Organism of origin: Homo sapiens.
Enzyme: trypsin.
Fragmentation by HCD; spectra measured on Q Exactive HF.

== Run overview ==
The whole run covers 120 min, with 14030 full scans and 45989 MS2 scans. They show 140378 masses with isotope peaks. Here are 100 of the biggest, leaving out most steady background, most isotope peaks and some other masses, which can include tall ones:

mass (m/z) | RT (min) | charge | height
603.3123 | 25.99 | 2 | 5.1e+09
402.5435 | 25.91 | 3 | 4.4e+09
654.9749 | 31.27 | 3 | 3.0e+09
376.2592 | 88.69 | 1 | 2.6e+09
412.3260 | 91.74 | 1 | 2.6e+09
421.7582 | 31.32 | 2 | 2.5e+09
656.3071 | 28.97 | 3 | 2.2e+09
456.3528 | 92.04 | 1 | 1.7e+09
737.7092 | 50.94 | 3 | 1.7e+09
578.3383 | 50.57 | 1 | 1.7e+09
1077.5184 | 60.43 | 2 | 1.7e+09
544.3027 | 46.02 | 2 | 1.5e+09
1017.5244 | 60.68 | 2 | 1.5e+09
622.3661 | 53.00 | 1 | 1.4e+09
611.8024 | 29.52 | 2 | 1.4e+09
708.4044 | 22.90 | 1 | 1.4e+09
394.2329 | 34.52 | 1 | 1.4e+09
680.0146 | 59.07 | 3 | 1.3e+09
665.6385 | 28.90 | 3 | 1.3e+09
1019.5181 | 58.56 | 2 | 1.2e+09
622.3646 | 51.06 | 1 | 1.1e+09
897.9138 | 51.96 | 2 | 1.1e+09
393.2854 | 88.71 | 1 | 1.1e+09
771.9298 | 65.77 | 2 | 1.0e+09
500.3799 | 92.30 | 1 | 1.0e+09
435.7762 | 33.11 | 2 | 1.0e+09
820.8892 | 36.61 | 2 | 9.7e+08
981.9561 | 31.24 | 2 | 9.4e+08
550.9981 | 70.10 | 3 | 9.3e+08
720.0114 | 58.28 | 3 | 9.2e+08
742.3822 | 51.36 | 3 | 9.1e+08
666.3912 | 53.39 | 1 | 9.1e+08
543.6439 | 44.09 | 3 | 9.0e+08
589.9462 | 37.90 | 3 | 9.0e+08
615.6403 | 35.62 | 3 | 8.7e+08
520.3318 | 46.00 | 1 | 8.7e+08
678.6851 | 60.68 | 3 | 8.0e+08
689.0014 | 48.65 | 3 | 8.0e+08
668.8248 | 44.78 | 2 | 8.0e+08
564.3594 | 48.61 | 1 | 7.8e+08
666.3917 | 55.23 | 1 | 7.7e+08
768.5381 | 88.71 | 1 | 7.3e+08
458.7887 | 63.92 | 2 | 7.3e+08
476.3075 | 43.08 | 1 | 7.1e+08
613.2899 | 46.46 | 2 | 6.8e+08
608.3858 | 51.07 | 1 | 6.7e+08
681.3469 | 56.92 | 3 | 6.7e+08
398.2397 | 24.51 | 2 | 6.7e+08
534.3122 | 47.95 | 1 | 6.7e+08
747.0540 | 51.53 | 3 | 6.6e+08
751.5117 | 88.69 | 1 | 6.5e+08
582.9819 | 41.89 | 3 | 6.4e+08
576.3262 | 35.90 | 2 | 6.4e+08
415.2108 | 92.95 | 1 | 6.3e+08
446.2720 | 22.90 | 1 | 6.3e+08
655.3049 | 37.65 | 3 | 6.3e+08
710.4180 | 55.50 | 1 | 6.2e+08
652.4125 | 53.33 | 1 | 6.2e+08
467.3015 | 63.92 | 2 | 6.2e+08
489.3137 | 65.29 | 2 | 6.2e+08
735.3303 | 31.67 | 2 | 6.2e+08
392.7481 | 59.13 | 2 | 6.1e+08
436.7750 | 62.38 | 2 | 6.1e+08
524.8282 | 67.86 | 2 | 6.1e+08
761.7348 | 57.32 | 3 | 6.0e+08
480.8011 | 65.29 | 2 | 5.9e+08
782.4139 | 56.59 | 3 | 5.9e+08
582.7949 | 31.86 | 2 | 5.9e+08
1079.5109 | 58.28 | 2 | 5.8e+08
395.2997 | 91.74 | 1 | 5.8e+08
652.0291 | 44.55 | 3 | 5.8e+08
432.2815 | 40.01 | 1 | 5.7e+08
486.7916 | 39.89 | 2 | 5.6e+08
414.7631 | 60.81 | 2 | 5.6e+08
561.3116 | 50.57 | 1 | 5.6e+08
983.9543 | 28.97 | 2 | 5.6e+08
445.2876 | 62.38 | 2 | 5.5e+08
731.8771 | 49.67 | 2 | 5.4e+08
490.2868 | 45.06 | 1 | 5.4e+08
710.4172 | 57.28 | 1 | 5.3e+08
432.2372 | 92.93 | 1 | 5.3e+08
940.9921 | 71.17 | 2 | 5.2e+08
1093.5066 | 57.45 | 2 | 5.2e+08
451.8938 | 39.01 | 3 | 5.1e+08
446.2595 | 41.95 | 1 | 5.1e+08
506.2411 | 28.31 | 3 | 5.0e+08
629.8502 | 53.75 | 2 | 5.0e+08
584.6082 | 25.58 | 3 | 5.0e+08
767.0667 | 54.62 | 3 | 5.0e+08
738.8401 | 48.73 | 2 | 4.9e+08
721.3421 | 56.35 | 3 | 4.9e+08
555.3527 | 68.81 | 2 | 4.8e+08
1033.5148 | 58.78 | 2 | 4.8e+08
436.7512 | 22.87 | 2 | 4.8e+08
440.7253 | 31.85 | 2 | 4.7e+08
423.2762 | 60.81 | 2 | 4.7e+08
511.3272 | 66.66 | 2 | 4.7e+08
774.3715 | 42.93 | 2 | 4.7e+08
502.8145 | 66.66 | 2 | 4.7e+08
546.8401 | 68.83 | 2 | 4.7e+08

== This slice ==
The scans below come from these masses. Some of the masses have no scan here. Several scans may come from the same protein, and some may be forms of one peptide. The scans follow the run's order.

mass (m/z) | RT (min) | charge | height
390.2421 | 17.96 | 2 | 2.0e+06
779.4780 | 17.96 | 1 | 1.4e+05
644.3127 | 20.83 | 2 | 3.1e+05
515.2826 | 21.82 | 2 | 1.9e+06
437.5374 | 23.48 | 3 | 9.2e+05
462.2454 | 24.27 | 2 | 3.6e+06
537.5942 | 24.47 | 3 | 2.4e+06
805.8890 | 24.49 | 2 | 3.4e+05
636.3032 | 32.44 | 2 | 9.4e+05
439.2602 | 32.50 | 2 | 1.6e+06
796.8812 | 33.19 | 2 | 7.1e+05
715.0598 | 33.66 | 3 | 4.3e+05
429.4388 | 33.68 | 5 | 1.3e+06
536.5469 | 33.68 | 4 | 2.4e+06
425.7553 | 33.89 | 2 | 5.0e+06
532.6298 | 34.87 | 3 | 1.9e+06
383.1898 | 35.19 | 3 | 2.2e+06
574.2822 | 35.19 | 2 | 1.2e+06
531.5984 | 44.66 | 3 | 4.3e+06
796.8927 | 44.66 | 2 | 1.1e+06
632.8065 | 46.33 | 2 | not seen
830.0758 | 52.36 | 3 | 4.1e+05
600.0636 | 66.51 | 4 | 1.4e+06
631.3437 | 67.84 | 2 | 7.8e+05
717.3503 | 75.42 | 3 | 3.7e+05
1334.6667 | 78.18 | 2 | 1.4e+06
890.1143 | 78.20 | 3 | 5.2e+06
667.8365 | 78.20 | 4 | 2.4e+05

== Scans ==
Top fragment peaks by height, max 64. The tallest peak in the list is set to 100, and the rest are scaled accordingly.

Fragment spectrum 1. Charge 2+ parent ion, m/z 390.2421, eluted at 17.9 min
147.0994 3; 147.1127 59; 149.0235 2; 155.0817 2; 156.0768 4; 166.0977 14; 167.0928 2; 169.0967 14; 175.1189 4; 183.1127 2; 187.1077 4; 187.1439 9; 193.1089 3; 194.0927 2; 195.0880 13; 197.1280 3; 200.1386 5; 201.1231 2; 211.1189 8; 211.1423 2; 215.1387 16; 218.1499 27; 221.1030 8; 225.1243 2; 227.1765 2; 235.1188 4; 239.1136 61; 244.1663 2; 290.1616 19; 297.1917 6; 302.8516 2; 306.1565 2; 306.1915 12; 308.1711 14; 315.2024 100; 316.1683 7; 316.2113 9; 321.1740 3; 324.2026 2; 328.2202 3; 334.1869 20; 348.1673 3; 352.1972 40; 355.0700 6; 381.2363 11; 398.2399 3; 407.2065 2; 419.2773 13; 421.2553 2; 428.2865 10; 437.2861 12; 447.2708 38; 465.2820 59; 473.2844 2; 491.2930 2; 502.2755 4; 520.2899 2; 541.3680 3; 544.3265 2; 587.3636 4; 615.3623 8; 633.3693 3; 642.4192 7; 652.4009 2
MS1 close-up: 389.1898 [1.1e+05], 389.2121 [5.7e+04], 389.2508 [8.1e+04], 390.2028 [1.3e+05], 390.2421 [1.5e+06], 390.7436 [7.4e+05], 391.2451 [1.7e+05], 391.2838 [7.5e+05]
First choice: HTIIPAK (99%)
Protein: Myoferlin (MYOF, Q9NZM1)
Assignments: 147.1127 = y1; 169.0967 = int(PA); 187.1439 = int(TI-28); 197.1280 = int(TI-18); 200.1386 = y2-18; 201.1231 = y2-17; 211.1189 = a2; 211.1423 = int(IP); 215.1387 = int(TI); 218.1499 = y2; 221.1030 = b2-18; 227.1765 = int(II); 239.1136 = b2; 297.1917 = y3-18; 315.2024 = y3; 324.2026 = a3; 328.2202 = int(TII); 334.1869 = b3-18; 352.1972 = b3; 381.2363 = precursor-18^2; 428.2865 = y4; 437.2861 = a4; 447.2708 = b4-18; 465.2820 = b4; 541.3680 = y5; 544.3265 = b5-18; 615.3623 = b6-18; 633.3693 = b6; 642.4192 = y6

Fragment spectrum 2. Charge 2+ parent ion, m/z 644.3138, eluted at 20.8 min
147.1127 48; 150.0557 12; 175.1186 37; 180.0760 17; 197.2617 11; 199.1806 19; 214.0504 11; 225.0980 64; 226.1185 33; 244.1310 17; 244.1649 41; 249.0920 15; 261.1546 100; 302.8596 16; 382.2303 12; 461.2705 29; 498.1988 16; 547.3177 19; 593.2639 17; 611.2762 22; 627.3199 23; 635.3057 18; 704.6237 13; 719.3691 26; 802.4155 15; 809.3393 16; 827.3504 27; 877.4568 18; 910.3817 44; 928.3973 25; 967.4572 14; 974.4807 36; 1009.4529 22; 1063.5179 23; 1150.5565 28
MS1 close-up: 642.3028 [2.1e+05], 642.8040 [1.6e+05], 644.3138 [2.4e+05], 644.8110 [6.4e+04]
First choice: HSDASLTDTVNK (99%)
Protein: Protein TASOR (TASOR, Q9UK61)
Assignments: 147.1127 = y1; 225.0980 = b2; 244.1310 = y2-17; 261.1546 = y2; 461.2705 = y4; 593.2639 = b6-18; 611.2762 = b6; 635.3057 = precursor-18^2; 809.3393 = b8-18; 827.3504 = b8; 877.4568 = y8; 910.3817 = b9-18; 928.3973 = b9; 1009.4529 = b10-18; 1063.5179 = y10; 1150.5565 = y11

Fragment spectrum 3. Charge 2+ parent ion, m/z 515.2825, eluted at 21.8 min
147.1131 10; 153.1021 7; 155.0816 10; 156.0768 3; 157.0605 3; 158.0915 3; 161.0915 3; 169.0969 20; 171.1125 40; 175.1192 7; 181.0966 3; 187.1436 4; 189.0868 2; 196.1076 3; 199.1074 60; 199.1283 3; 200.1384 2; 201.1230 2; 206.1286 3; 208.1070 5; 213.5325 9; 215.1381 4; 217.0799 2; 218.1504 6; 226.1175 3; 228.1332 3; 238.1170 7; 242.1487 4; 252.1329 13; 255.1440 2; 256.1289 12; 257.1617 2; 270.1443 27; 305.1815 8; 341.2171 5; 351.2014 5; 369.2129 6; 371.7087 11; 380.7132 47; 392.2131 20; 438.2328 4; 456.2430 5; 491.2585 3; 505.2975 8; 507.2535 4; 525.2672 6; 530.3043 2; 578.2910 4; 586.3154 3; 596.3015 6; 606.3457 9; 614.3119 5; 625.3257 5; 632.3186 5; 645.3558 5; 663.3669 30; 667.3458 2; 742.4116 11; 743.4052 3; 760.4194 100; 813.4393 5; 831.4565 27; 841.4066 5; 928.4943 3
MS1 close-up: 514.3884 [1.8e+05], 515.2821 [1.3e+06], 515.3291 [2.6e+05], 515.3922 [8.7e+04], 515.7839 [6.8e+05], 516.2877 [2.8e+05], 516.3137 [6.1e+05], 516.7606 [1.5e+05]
First choice: TPAPGTATSVK (99%)
Protein: Mucin-5AC (MUC5AC, P98088)
Assignments: 147.1131 = y1; 155.0816 = int(PG); 161.0915 = int(TS-28); 169.0969 = int(PA); 171.1125 = a2; 181.0966 = b2-18; 189.0868 = int(TS); 199.1074 = b2; 226.1175 = int(APG); 238.1170 = int(PGT-18); 242.1487 = a3; 252.1329 = b3-18; 256.1289 = int(PGT); 270.1443 = b3; 371.7087 = y8-18^2; 380.7132 = y8^2; 456.2430 = y10-17^2; 505.2975 = y5; 507.2535 = b6-18; 525.2672 = b6; 578.2910 = b7-18; 596.3015 = b7; 606.3457 = y6; 645.3558 = y7-18; 663.3669 = y7; 742.4116 = y8-18; 760.4194 = y8; 813.4393 = y9-18; 831.4565 = y9

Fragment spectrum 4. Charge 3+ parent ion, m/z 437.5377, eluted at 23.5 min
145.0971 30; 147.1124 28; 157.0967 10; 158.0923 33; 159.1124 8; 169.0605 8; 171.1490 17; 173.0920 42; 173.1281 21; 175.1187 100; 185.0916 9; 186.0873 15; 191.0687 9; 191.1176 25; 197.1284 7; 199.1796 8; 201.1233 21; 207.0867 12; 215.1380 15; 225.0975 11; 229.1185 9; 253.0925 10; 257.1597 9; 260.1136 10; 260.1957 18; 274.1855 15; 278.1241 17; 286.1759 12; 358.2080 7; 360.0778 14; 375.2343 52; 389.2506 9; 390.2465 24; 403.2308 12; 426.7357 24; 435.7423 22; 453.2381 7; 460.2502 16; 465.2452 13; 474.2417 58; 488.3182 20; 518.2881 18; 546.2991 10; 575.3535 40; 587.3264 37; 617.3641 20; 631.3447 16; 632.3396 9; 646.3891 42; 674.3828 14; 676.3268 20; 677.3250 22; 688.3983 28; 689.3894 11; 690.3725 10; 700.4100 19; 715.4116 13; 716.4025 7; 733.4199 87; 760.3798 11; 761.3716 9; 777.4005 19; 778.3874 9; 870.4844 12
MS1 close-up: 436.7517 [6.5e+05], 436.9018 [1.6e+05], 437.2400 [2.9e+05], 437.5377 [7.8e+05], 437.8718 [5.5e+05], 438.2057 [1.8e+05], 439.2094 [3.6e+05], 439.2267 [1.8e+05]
First choice: FAC[+119.0041]HSASLTVR (85%)
Protein: Non-POU domain-containing octamer-binding protein (NONO, Q15233)
Assignments: 158.0923 = y1-17; 175.1187 = y1; 191.1176 = a2; 257.1597 = y2-17; 274.1855 = y2; 358.2080 = y3-17; 375.2343 = y3; 426.7357 = y8-18^2; 435.7423 = y8^2; 488.3182 = y4; 575.3535 = y5; 646.3891 = y6; 715.4116 = y7-18; 733.4199 = y7; 870.4844 = y8

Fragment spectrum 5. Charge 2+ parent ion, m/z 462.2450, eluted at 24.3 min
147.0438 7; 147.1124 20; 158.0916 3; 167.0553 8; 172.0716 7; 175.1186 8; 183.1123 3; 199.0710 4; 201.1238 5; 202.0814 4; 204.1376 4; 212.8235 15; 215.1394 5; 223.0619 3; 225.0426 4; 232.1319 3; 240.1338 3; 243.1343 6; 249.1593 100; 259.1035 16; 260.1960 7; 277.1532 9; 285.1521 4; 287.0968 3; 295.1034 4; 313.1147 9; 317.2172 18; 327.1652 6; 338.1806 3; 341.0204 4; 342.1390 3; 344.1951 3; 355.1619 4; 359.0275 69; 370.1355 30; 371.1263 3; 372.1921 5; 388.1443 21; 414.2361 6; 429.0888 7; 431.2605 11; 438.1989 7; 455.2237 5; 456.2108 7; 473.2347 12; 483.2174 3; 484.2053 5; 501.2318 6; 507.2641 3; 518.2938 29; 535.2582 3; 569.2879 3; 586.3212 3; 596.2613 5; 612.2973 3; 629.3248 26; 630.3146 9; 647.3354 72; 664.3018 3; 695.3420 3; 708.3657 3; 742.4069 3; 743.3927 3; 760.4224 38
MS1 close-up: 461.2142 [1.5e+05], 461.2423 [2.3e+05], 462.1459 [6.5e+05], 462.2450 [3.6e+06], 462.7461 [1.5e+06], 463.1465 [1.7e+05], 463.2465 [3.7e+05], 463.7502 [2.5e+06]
First choice: YLESNGIK (99%)
Protein: Carbamoyl-phosphate synthase [ammonia], mitochondrial (CPS1, P31327)
Assignments: 147.1124 = y1; 172.0716 = int(NG); 202.0814 = int(SN); 215.1394 = int(LE-28); 243.1343 = int(LE); 249.1593 = a2; 259.1035 = int(SNG); 260.1960 = y2; 277.1532 = b2; 317.2172 = y3; 388.1443 = int(ESNG); 414.2361 = y4-17; 431.2605 = y4; 518.2938 = y5; 629.3248 = y6-18; 630.3146 = y6-17; 647.3354 = y6; 742.4069 = y7-18; 743.3927 = y7-17; 760.4224 = y7

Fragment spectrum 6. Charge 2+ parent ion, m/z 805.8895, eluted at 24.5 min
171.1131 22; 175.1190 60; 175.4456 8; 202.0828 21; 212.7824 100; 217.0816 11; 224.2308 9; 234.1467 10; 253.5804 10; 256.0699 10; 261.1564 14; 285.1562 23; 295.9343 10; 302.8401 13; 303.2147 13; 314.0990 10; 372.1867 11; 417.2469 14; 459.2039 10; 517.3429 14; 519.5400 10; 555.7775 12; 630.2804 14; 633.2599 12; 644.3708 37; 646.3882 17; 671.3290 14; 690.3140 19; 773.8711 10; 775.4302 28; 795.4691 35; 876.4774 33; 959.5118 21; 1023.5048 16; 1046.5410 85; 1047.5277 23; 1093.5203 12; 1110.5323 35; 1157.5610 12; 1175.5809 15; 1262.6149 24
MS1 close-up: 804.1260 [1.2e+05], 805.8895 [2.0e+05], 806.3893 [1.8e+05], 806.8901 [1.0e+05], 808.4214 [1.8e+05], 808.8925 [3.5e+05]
First choice: GLNSESM[+15.9949]TEETLKR (99%)
Protein: Carbamoyl-phosphate synthase [ammonia], mitochondrial (CPS1, P31327)
Assignments: 171.1131 = b2; 175.1190 = y1; 285.1562 = b3; 303.2147 = y2; 372.1867 = b4; 517.3429 = y4; 555.7775 = y9^2; 646.3882 = y5; 775.4302 = y6; 876.4774 = y7; 959.5118 = y8-64; 1023.5048 = y8; 1046.5410 = y9-64; 1093.5203 = y9-17; 1110.5323 = y9; 1262.6149 = y11-64

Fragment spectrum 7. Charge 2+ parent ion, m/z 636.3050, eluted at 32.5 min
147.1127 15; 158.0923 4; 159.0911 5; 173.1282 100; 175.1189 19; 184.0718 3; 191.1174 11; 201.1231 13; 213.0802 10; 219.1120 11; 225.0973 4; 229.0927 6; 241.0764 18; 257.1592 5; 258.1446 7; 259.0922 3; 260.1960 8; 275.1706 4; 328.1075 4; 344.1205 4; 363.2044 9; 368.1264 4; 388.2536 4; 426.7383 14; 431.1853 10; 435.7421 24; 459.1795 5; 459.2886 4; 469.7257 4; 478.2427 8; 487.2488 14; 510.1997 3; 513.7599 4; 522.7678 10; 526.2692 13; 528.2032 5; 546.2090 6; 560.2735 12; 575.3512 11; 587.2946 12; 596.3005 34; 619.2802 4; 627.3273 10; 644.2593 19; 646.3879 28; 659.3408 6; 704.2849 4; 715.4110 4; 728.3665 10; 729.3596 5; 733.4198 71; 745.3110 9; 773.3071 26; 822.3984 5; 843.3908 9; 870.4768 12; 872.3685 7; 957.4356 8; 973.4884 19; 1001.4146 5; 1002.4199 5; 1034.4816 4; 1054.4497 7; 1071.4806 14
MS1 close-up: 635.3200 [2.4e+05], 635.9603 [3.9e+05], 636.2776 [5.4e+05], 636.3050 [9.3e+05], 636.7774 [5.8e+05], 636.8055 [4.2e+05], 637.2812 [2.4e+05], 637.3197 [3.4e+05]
First choice: SINNDTTYCIK (90%)
Protein: Endoribonuclease LACTB2 (LACTB2, Q53H82)
Assignments: 147.1127 = y1; 173.1282 = a2; 201.1231 = b2; 260.1960 = y2; 344.1205 = int(NND); 363.2044 = y3; 368.1264 = int(TYC); 526.2692 = y4; 728.3665 = y6; 843.3908 = y7; 957.4356 = y8; 1054.4497 = y9-17; 1071.4806 = y9

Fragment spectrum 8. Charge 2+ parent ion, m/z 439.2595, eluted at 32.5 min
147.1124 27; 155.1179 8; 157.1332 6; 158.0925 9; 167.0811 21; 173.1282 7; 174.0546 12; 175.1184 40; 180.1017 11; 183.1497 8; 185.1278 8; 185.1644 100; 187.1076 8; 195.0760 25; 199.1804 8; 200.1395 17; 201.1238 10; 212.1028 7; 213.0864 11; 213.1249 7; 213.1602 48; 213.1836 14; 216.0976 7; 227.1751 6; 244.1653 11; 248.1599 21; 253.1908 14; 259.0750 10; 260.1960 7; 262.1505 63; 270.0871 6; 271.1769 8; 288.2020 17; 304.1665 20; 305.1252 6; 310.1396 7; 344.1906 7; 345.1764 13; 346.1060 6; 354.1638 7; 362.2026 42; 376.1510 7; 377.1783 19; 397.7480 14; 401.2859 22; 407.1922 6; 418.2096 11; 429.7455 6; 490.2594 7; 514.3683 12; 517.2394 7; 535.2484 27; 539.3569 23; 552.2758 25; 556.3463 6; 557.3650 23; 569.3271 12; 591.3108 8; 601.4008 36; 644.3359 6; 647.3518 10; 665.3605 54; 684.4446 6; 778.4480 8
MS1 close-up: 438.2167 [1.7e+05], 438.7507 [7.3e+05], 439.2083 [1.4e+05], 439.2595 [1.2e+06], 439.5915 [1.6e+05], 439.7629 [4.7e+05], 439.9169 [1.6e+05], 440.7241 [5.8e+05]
First choice: VIIW[+3.9949]NTK (90%)
Protein: Myoferlin (MYOF, Q9NZM1)
Assignments: 147.1124 = y1; 185.1644 = a2; 213.1602 = b2; 248.1599 = y2; 344.1906 = y3-18; 345.1764 = y3-17; 362.2026 = y3; 418.2096 = int(IW[+3.9949]N); 535.2484 = y4-17; 552.2758 = y4; 647.3518 = y5-18; 665.3605 = y5; 778.4480 = y6

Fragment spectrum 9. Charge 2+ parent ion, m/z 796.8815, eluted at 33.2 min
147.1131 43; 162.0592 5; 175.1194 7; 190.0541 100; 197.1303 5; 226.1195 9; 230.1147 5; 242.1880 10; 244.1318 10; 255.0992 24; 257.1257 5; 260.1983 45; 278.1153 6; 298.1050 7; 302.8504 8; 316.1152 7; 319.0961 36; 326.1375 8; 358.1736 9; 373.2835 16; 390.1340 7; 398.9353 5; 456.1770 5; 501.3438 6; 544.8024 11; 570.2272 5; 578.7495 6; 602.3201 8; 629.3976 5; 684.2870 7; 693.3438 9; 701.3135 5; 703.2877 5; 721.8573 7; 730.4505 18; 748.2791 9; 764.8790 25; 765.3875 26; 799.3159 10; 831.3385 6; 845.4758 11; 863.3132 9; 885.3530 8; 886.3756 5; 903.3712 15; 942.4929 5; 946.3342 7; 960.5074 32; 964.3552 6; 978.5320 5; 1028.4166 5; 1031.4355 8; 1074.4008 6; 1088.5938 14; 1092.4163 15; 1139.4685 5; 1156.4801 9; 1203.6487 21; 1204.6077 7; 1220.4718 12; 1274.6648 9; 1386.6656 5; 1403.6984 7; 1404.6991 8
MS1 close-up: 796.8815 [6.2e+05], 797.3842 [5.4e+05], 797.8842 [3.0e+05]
First choice: [+42.0106]-M[+15.9949]EADKDDTQQILK (99%)
Protein: N-myc-interactor (NMI, Q13287)
Assignments: 147.1131 = y1; 162.0592 = a1; 190.0541 = b1; 230.1147 = int(TQ); 242.1880 = y2-18; 244.1318 = int(DK); 255.0992 = b2-64; 257.1257 = int(QQ); 260.1983 = y2; 298.1050 = int(EAD-18); 316.1152 = int(EAD); 319.0961 = b2; 326.1375 = b3-64; 358.1736 = int(TQQ); 373.2835 = y3; 390.1340 = b3; 501.3438 = y4; 544.8024 = y9^2; 602.3201 = y10^2; 629.3976 = y5; 684.2870 = b6-64; 693.3438 = y12-18^2; 730.4505 = y6; 748.2791 = b6; 764.8790 = precursor-64^2; 765.3875 = precursor-64^2 iso1; 799.3159 = b7-64; 845.4758 = y7; 863.3132 = b7; 942.4929 = y8-18; 946.3342 = b8-18; 960.5074 = y8; 964.3552 = b8; 1028.4166 = b9-64; 1074.4008 = b9-18; 1088.5938 = y9; 1092.4163 = b9; 1156.4801 = b10-64; 1220.4718 = b10; 1274.6648 = y11; 1386.6656 = y12-17; 1403.6984 = y12; 1404.6991 = y12 iso1

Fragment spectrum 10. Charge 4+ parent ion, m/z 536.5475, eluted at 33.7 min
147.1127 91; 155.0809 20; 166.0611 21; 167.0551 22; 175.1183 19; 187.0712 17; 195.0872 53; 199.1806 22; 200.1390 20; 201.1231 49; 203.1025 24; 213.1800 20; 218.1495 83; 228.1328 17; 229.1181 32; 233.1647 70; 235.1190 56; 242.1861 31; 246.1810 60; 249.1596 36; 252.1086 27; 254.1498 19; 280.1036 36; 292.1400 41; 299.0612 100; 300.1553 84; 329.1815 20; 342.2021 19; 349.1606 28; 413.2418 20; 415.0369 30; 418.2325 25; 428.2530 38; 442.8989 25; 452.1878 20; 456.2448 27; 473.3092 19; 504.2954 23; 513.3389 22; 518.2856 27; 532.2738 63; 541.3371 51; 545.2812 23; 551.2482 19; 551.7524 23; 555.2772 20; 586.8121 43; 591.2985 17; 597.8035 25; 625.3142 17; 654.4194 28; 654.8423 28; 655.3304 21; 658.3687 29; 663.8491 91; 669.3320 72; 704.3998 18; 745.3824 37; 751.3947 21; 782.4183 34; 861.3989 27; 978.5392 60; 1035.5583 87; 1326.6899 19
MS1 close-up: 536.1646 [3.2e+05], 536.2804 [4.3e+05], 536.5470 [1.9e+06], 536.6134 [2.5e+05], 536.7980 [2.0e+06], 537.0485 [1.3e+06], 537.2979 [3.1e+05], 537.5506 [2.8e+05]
First choice: IKADIIYPGHGPVIHNAEAK (99%)
Protein: Endoribonuclease LACTB2 (LACTB2, Q53H82)
Assignments: 147.1127 = y1; 155.0809 = int(PG); 187.0712 = int(AD); 195.0872 = int(GH); 200.1390 = y2-18; 201.1231 = y2-17; 218.1495 = y2; 229.1181 = int(DI); 242.1861 = b2; 252.1086 = int(HN); 254.1498 = int(GPV); 292.1400 = int(PGH); 300.1553 = int(ADI); 329.1815 = y3-18; 342.2021 = int(DII); 349.1606 = int(PGHG); 413.2418 = int(ADII); 418.2325 = y4; 428.2530 = b4; 442.8989 = y13^3; 452.1878 = int(HNAE); 513.3389 = a5; 518.2856 = y10^2; 532.2738 = y5; 541.3371 = b5; 545.2812 = int(PGHGPV); 586.8121 = y11^2; 654.4194 = b6; 654.8423 = y13-18^2; 655.3304 = y13-17^2; 663.8491 = y13^2; 669.3320 = y6; 745.3824 = y14^2; 782.4183 = y7; 978.5392 = y9; 1035.5583 = y10; 1326.6899 = y13

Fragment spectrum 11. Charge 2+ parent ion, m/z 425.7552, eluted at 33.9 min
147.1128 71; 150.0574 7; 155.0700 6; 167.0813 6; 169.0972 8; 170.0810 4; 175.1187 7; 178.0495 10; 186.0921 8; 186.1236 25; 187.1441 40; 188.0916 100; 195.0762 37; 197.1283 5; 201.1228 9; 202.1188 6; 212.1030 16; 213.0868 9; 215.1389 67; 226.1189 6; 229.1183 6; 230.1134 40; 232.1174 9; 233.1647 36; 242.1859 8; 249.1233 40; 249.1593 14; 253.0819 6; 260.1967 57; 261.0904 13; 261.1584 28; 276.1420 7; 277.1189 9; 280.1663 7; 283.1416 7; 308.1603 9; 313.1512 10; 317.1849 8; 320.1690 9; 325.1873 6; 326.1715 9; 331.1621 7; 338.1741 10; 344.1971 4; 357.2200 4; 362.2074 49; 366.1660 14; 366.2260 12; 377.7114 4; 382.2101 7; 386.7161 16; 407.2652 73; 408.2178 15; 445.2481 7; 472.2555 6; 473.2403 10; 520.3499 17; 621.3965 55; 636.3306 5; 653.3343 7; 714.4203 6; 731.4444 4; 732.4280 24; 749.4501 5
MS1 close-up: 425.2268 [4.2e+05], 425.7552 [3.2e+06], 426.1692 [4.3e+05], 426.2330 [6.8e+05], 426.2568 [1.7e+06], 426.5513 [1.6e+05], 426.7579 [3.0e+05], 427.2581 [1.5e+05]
First choice: TQTIFLK (99%)
Protein: Myoferlin (MYOF, Q9NZM1)
Assignments: 147.1128 = y1; 202.1188 = a2; 212.1030 = b2-18; 213.0868 = b2-17; 230.1134 = b2; 242.1859 = y2-18; 260.1967 = y2; 313.1512 = b3-18; 331.1621 = b3; 344.1971 = int(TIF-18); 362.2074 = int(TIF); 366.2260 = y6-18^2; 407.2652 = y3; 520.3499 = y4; 621.3965 = y5; 731.4444 = y6-18; 732.4280 = y6-17; 749.4501 = y6

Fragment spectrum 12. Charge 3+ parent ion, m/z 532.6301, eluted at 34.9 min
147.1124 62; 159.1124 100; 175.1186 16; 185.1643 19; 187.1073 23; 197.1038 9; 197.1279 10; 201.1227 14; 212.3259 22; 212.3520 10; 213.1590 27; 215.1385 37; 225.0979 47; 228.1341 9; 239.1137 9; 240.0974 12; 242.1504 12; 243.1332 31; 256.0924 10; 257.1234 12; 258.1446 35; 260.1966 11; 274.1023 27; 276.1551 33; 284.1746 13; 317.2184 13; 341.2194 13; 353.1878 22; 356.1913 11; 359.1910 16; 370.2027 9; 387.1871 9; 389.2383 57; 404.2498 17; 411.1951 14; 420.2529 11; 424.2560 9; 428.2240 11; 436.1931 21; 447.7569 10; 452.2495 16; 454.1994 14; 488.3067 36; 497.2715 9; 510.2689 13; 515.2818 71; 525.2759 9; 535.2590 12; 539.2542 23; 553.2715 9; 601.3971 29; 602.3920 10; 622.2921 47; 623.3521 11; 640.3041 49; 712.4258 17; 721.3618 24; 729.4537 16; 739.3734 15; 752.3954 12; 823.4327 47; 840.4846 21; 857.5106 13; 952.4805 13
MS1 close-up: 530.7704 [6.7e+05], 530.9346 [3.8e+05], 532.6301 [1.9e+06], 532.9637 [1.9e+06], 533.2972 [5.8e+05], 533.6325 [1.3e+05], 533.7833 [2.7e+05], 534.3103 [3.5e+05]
First choice: SVSHQTVQQLVLEK (99%)
Protein: Transforming acidic coiled-coil-containing protein 2 (TACC2, O95359)
Assignments: 147.1124 = y1; 159.1124 = a2; 185.1643 = int(LV-28); 187.1073 = b2; 197.1038 = int(SH-28); 201.1227 = int(TV); 213.1590 = int(LV); 225.0979 = int(SH); 228.1341 = int(VQ); 242.1504 = int(QL); 257.1234 = int(QQ); 258.1446 = y2-18; 276.1551 = y2; 341.2194 = int(QLV); 356.1913 = int(VQQ); 389.2383 = y3; 411.1951 = b4; 420.2529 = y7-18^2; 488.3067 = y4; 539.2542 = b5; 601.3971 = y5; 622.2921 = b6-18; 640.3041 = b6; 712.4258 = y6-17; 721.3618 = b7-18; 729.4537 = y6; 739.3734 = b7; 840.4846 = y7-17; 857.5106 = y7
Further peaks fit a co-eluting peptide: LEAEIATYR, 2+, precursor 533.28. Ions: 175.1186 = y1; 243.1332 = b2; 510.2689 = y4; 623.3521 = y5; 752.3954 = y6; 823.4327 = y7

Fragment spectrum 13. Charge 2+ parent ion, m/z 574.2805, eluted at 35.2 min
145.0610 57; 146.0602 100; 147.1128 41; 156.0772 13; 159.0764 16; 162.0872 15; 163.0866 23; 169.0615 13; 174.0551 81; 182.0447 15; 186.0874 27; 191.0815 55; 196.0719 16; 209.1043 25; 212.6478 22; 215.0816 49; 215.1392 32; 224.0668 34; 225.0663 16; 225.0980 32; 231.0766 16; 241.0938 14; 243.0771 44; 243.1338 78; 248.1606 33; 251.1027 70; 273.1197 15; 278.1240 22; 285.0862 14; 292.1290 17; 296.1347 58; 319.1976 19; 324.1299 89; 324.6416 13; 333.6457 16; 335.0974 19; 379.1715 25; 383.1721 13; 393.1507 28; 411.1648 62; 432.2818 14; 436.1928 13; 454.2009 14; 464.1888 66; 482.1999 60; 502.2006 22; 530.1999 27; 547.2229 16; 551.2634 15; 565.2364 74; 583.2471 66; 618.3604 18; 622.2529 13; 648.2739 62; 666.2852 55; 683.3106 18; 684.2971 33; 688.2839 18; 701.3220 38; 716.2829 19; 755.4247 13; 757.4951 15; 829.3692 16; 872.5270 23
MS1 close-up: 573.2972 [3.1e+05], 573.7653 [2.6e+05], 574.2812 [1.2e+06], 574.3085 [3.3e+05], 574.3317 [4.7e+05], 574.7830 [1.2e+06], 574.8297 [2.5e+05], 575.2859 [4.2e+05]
First choice: DYNHWLATK (90%)
Protein: Carbamoyl-phosphate synthase [ammonia], mitochondrial (CPS1, P31327)
Assignments: 147.1128 = y1; 248.1606 = y2; 251.1027 = a2; 319.1976 = y3; 432.2818 = y4; 530.1999 = b4; 618.3604 = y5; 688.2839 = a5; 716.2829 = b5; 755.4247 = y6; 829.3692 = b6

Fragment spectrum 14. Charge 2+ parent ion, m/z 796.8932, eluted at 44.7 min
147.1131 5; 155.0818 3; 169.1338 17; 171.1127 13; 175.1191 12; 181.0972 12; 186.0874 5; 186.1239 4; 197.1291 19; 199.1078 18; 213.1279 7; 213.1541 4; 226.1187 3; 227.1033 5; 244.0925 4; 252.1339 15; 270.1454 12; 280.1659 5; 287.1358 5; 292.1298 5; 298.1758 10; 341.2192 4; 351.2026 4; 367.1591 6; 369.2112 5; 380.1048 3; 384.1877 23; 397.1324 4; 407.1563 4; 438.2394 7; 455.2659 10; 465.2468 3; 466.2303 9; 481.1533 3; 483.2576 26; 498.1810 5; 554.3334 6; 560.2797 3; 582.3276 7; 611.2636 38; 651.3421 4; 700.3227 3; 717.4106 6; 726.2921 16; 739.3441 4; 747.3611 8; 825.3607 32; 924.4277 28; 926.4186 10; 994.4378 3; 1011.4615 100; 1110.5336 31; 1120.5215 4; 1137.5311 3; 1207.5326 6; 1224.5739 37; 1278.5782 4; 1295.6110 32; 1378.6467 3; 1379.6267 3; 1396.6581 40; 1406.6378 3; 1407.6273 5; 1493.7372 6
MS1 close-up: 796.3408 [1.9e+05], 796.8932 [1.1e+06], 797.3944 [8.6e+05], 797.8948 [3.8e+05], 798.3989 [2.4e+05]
First choice: VPTANVSVVDLTC[+119.0041]R (90%)
Protein: Glyceraldehyde-3-phosphate dehydrogenase (GAPDH, P04406)
Assignments: 169.1338 = a2; 171.1127 = int(PT-28); 175.1191 = y1; 181.0972 = int(PT-18); 186.0874 = int(AN); 197.1291 = b2; 199.1078 = int(PT); 252.1339 = int(PTA-18); 270.1454 = int(PTA); 280.1659 = b3-18; 287.1358 = int(TAN); 298.1758 = b3; 341.2192 = a4; 351.2026 = b4-18; 369.2112 = b4; 380.1048 = y2-17; 384.1877 = int(PTAN); 397.1324 = y2; 465.2468 = b5-18; 466.2303 = b5-17; 481.1533 = y3-17; 483.2576 = b5; 498.1810 = y3; 554.3334 = a6; 582.3276 = b6; 611.2636 = y4; 651.3421 = b7-18; 726.2921 = y5; 747.3611 = y13^2; 825.3607 = y6; 924.4277 = y7; 994.4378 = y8-17; 1011.4615 = y8; 1110.5336 = y9; 1224.5739 = y10; 1278.5782 = y11-17; 1295.6110 = y11; 1378.6467 = y12-18; 1379.6267 = y12-17; 1396.6581 = y12

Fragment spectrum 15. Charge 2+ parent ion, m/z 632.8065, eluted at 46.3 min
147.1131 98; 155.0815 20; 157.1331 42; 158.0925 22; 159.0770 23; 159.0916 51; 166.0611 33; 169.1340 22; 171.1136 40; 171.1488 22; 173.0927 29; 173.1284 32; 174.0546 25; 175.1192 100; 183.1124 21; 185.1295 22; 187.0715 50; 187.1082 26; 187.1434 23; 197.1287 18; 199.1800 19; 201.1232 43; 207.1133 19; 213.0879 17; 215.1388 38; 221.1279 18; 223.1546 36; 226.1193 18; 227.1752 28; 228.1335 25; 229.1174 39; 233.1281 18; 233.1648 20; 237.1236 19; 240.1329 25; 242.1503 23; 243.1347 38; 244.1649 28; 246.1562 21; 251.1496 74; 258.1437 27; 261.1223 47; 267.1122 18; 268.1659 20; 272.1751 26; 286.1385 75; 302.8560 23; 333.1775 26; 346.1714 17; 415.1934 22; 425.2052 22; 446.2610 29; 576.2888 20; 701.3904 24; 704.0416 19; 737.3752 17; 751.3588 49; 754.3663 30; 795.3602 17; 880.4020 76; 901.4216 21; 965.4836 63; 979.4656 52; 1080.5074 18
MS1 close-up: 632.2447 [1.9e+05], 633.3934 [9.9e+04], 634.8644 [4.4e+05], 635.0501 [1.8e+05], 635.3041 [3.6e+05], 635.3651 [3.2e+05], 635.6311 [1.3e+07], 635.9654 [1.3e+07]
First choice: ADVVESW[+31.9898]IGEK (90%)
Protein: Spectrin alpha chain, non-erythrocytic 1 (SPTAN1, Q13813)
Assignments: 147.1131 = y1; 159.0770 = a2; 159.0916 = imm(W); 187.0715 = b2; 258.1437 = a3; 286.1385 = b3; 333.1775 = y3; 446.2610 = y4; 751.3588 = y6; 880.4020 = y7; 979.4656 = y8

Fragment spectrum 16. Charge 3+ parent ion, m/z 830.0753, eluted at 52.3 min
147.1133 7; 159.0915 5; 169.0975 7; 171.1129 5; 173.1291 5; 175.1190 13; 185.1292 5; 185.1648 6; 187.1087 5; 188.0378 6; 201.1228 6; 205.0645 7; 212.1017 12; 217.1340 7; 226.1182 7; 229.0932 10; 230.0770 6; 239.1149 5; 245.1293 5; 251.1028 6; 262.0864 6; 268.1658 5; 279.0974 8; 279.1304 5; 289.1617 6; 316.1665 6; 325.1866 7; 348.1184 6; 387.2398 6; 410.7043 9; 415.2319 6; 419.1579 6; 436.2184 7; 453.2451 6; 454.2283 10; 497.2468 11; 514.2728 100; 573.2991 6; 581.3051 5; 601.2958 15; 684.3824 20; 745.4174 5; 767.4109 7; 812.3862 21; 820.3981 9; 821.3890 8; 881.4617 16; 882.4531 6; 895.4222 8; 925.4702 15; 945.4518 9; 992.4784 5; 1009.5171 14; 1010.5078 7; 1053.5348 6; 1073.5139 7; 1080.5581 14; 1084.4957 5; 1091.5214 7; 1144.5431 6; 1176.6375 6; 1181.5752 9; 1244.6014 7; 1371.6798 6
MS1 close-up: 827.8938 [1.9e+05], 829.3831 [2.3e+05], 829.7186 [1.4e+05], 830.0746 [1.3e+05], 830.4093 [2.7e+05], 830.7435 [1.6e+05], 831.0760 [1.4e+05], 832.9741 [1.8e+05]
First choice: FPAVGEPNIQQYAQNM[+15.9949]GLPQNR (99%)
Protein: UDP-N-acetylglucosamine--peptide N-acetylglucosaminyltransferase 110 kDa subunit (OGT, O15294)
Assignments: 169.0975 = int(PA); 171.1129 = int(AV); 175.1190 = y1; 205.0645 = int(M[+15.9949]G); 212.1017 = int(PN); 217.1340 = a2; 226.1182 = int(PQ); 245.1293 = b2; 262.0864 = int(NM[+15.9949]); 268.1658 = int(PAV); 289.1617 = y2; 316.1665 = b3; 325.1866 = int(PNI); 387.2398 = a4; 415.2319 = b4; 453.2451 = int(PNIQ); 454.2283 = int(EPNI); 497.2468 = y4-17; 514.2728 = y4; 573.2991 = a6; 581.3051 = int(PNIQQ); 601.2958 = b6; 684.3824 = y6; 767.4109 = y7-64; 812.3862 = b8; 881.4617 = y8-64; 925.4702 = b9; 945.4518 = y8; 1009.5171 = y9-64; 1053.5348 = b10; 1073.5139 = y9; 1080.5581 = y10-64; 1144.5431 = y10; 1181.5752 = b11; 1244.6014 = precursor^2; 1371.6798 = y12-64

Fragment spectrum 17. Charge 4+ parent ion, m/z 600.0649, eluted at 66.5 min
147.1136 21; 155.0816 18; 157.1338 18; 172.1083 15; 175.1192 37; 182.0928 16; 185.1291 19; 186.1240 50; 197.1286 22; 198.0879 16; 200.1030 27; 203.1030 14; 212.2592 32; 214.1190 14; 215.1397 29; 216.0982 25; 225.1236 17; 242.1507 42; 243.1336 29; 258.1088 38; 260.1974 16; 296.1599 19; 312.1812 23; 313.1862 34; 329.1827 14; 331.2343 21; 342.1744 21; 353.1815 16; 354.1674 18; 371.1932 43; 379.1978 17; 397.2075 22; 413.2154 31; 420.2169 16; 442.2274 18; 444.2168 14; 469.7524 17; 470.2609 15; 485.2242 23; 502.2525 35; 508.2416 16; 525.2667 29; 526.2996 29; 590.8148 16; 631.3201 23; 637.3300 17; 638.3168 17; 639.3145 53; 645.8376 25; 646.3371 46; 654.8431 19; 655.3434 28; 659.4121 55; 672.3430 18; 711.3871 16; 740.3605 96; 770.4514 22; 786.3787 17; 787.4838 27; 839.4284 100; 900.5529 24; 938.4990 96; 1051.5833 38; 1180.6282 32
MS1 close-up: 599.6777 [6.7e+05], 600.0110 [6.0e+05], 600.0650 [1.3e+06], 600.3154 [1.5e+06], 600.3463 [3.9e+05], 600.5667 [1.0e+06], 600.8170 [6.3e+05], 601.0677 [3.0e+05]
First choice: QALTEFNTAIQEIVVTHW[+3.9949]HR (90%)
Protein: Endoribonuclease LACTB2 (LACTB2, Q53H82)
Assignments: 157.1338 = int(AL-28); 172.1083 = a2; 175.1192 = y1; 182.0928 = b2-18; 185.1291 = int(AL); 197.1286 = int(LT-18); 198.0879 = int(NT-18); 200.1030 = b2; 215.1397 = int(LT); 216.0982 = int(NT); 225.1236 = int(EI-18); 242.1507 = int(IQ); 243.1336 = int(EI); 258.1088 = int(QE); 296.1599 = b3-17; 312.1812 = y2; 313.1862 = b3; 353.1815 = int(IQE-18); 371.1932 = int(IQE); 397.2075 = b4-17; 420.2169 = y6^2; 442.2274 = int(AIQE); 469.7524 = y7^2; 470.2609 = int(QEIV); 485.2242 = y3-17; 502.2525 = y3; 525.2667 = b5-18; 526.2996 = y8^2; 590.8148 = y9^2; 639.3145 = y4; 645.8376 = y10-18^2; 646.3371 = y10-17^2; 654.8431 = y10^2; 655.3434 = y10^2 iso1; 672.3430 = b6-18; 711.3871 = y11^2; 740.3605 = y5; 786.3787 = b7-18; 839.4284 = y6; 938.4990 = y7; 1051.5833 = y8; 1180.6282 = y9

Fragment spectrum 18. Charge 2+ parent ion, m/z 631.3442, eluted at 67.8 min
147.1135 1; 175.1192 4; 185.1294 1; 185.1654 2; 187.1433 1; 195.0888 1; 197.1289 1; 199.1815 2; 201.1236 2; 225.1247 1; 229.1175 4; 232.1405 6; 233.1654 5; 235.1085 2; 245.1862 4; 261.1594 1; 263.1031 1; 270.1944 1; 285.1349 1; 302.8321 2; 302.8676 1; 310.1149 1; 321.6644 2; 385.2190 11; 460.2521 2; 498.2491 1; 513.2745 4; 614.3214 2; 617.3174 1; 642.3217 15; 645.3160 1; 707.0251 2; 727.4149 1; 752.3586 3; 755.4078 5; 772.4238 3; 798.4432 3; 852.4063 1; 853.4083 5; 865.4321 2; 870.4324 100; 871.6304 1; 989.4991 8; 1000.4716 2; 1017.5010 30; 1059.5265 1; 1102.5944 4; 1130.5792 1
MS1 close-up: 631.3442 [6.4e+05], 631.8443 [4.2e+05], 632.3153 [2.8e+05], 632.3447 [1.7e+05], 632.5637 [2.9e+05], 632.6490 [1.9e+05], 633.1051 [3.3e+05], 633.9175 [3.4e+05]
First choice: RLDQELDFIL (99%)
Protein: Nuclear pore glycoprotein p62 (NUP62, P37198)
Assignments: 201.1236 = int(LD-28); 229.1175 = int(LD); 233.1654 = int(FI-28); 235.1085 = int(DF-28); 245.1862 = y2; 261.1594 = int(FI); 263.1031 = int(DF); 270.1944 = b2; 321.6644 = b5^2; 385.2190 = b3; 513.2745 = b4; 642.3217 = b5; 727.4149 = a6; 755.4078 = b6; 853.4083 = b7-17; 870.4324 = b7; 989.4991 = a8; 1000.4716 = b8-17; 1017.5010 = b8; 1102.5944 = a9; 1130.5792 = b9

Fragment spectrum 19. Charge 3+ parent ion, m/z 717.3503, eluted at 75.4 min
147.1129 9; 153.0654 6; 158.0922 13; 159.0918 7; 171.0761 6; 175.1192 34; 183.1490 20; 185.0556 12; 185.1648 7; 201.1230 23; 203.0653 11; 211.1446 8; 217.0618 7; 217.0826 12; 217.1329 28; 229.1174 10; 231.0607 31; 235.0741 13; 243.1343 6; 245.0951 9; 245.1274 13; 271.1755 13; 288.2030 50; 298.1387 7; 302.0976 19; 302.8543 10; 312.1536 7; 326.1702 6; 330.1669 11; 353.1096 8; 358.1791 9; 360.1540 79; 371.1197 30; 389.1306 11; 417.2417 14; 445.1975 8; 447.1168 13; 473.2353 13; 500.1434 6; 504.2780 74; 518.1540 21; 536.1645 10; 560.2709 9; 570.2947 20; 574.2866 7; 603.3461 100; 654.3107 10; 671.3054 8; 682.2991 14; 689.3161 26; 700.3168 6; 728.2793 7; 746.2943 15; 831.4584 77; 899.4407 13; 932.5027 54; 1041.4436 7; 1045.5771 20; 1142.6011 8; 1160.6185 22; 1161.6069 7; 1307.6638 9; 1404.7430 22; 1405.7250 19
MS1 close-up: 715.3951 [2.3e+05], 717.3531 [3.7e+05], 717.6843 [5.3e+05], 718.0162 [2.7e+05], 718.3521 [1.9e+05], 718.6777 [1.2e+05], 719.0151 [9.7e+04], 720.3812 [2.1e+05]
First choice: DDASM[+15.9949]PLPFDLTDIVSELR (99%)
Protein: Alpha-ketoglutarate-dependent dioxygenase FTO (FTO, Q9C0B1)
Assignments: 158.0922 = y1-17; 175.1192 = y1; 183.1490 = int(PL-28); 201.1230 = int(DL-28); 203.0653 = a2; 211.1446 = int(PL); 217.0618 = int(SM[+15.9949]-18); 217.0826 = int(TD); 217.1329 = int(PF-28); 229.1174 = int(DL); 231.0607 = b2; 235.0741 = int(SM[+15.9949]); 243.1343 = int(EL); 245.0951 = int(M[+15.9949]P); 245.1274 = int(PF); 271.1755 = y2-17; 288.2030 = y2; 302.0976 = b3; 312.1536 = int(DLT-18); 330.1669 = int(DLT); 358.1791 = int(M[+15.9949]PL); 360.1540 = int(PFD); 371.1197 = b4-18; 389.1306 = b4; 417.2417 = y3; 473.2353 = int(LPFD); 504.2780 = y4; 518.1540 = b5-18; 536.1645 = b5; 570.2947 = int(PLPFD); 574.2866 = int(PFDLT); 603.3461 = y5; 682.2991 = b7-64; 689.3161 = int(PFDLTD); 746.2943 = b7; 831.4584 = y7; 932.5027 = y8; 1045.5771 = y9; 1142.6011 = y10-18; 1160.6185 = y10; 1404.7430 = y12

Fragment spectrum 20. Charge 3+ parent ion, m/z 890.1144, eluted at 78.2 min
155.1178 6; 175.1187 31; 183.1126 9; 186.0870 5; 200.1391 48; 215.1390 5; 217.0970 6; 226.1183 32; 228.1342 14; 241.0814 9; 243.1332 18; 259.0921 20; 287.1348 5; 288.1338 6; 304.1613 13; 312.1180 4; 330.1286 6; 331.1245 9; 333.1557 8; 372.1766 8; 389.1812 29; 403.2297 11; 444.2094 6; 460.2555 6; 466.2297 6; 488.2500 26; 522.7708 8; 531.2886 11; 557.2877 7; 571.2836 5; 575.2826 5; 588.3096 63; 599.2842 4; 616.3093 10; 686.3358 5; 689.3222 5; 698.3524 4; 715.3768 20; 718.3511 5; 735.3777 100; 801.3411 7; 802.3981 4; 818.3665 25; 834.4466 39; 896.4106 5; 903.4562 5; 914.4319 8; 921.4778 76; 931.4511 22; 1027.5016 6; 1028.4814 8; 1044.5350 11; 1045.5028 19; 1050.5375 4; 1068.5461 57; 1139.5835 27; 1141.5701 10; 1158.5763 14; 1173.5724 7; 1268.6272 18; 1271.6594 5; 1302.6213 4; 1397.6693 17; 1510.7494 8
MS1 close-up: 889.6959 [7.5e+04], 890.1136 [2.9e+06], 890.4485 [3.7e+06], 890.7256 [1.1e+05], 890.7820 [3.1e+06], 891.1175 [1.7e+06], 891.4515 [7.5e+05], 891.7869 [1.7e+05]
First choice: NLPQYVSNELLEEAFSVFGQVER (98%)
Protein: Non-POU domain-containing octamer-binding protein (NONO, Q15233)
Assignments: 175.1187 = y1; 186.0870 = int(GQ); 200.1391 = a2; 215.1390 = int(EL-28); 226.1183 = int(PQ); 228.1342 = b2; 241.0814 = int(EE-18); 243.1332 = int(EL); 259.0921 = int(EE); 287.1348 = y2-17; 304.1613 = y2; 312.1180 = int(EEA-18); 330.1286 = int(EEA); 331.1245 = int(SNE); 333.1557 = int(FGQ); 372.1766 = int(LEE); 389.1812 = int(PQY); 403.2297 = y3; 444.2094 = int(SNEL); 488.2500 = int(PQYV); 531.2886 = y4; 571.2836 = y5-17; 575.2826 = int(PQYVS); 588.3096 = y5; 599.2842 = b5-17; 616.3093 = b5; 689.3222 = int(PQYVSN); 698.3524 = b6-17; 715.3768 = b6; 718.3511 = y6-17; 735.3777 = y6; 834.4466 = y7; 921.4778 = y8; 1045.5028 = b9; 1050.5375 = y9-18; 1068.5461 = y9; 1139.5835 = y10; 1158.5763 = b10; 1268.6272 = y11; 1271.6594 = b11; 1397.6693 = y12; 1510.7494 = y13

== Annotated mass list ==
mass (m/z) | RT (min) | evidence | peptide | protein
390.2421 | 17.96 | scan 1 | HTIIPAK | MYOF
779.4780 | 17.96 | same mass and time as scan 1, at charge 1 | HTIIPAK | MYOF
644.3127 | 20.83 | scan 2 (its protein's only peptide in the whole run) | HSDASLTDTVNK | TASOR (rests on one peptide)
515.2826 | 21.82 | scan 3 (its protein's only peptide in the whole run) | TPAPGTATSVK | MUC5AC (rests on one peptide)
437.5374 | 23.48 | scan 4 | FAC[+119.0041]HSASLTVR | NONO
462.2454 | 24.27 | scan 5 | YLESNGIK | CPS1
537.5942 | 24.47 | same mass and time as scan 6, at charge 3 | GLNSESM[+15.9949]TEETLKR | CPS1
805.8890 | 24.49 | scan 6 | GLNSESM[+15.9949]TEETLKR | CPS1
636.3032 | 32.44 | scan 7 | SINNDTTYCIK | LACTB2
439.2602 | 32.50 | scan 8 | VIIW[+3.9949]NTK | MYOF
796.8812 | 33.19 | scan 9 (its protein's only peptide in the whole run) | [+42.0106]-M[+15.9949]EADKDDTQQILK | NMI (rests on one peptide)
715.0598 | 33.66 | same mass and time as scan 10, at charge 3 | IKADIIYPGHGPVIHNAEAK | LACTB2
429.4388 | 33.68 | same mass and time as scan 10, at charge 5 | IKADIIYPGHGPVIHNAEAK | LACTB2
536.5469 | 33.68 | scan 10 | IKADIIYPGHGPVIHNAEAK | LACTB2
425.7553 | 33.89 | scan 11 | TQTIFLK | MYOF
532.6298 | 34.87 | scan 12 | SVSHQTVQQLVLEK | TACC2
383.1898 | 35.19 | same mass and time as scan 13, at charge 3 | DYNHWLATK | CPS1
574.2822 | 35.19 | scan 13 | DYNHWLATK | CPS1
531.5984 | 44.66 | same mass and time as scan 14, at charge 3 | VPTANVSVVDLTC[+119.0041]R | GAPDH
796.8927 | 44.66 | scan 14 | VPTANVSVVDLTC[+119.0041]R | GAPDH
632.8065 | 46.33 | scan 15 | ADVVESW[+31.9898]IGEK | SPTAN1
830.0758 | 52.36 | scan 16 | FPAVGEPNIQQYAQNM[+15.9949]GLPQNR | OGT
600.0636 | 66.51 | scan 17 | QALTEFNTAIQEIVVTHW[+3.9949]HR | LACTB2
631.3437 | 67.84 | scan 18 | RLDQELDFIL | NUP62
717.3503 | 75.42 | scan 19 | DDASM[+15.9949]PLPFDLTDIVSELR | FTO
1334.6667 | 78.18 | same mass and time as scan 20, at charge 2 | NLPQYVSNELLEEAFSVFGQVER | NONO
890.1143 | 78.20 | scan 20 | NLPQYVSNELLEEAFSVFGQVER | NONO
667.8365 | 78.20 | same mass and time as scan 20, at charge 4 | NLPQYVSNELLEEAFSVFGQVER | NONO

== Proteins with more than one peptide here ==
- Scans 1, 8 and 11: 3 peptides of Myoferlin (MYOF, Q9NZM1). These scans cover residues 813-819, 1792-1798 and 1908-1914 of its 2061 residues.
- Scans 4 and 20: 2 peptides of Non-POU domain-containing octamer-binding protein (NONO, Q15233). These scans cover residues 143-176 of its 471 residues.
- Scans 5, 6 and 13: 3 peptides of Carbamoyl-phosphate synthase [ammonia], mitochondrial (CPS1, P31327). These scans cover residues 120-127, 139-147 and 893-906 of its 1500 residues.
- Scans 7, 10 and 17: 3 peptides of Endoribonuclease LACTB2 (LACTB2, Q53H82). These scans cover residues 61-80, 92-102 and 190-209 of its 288 residues.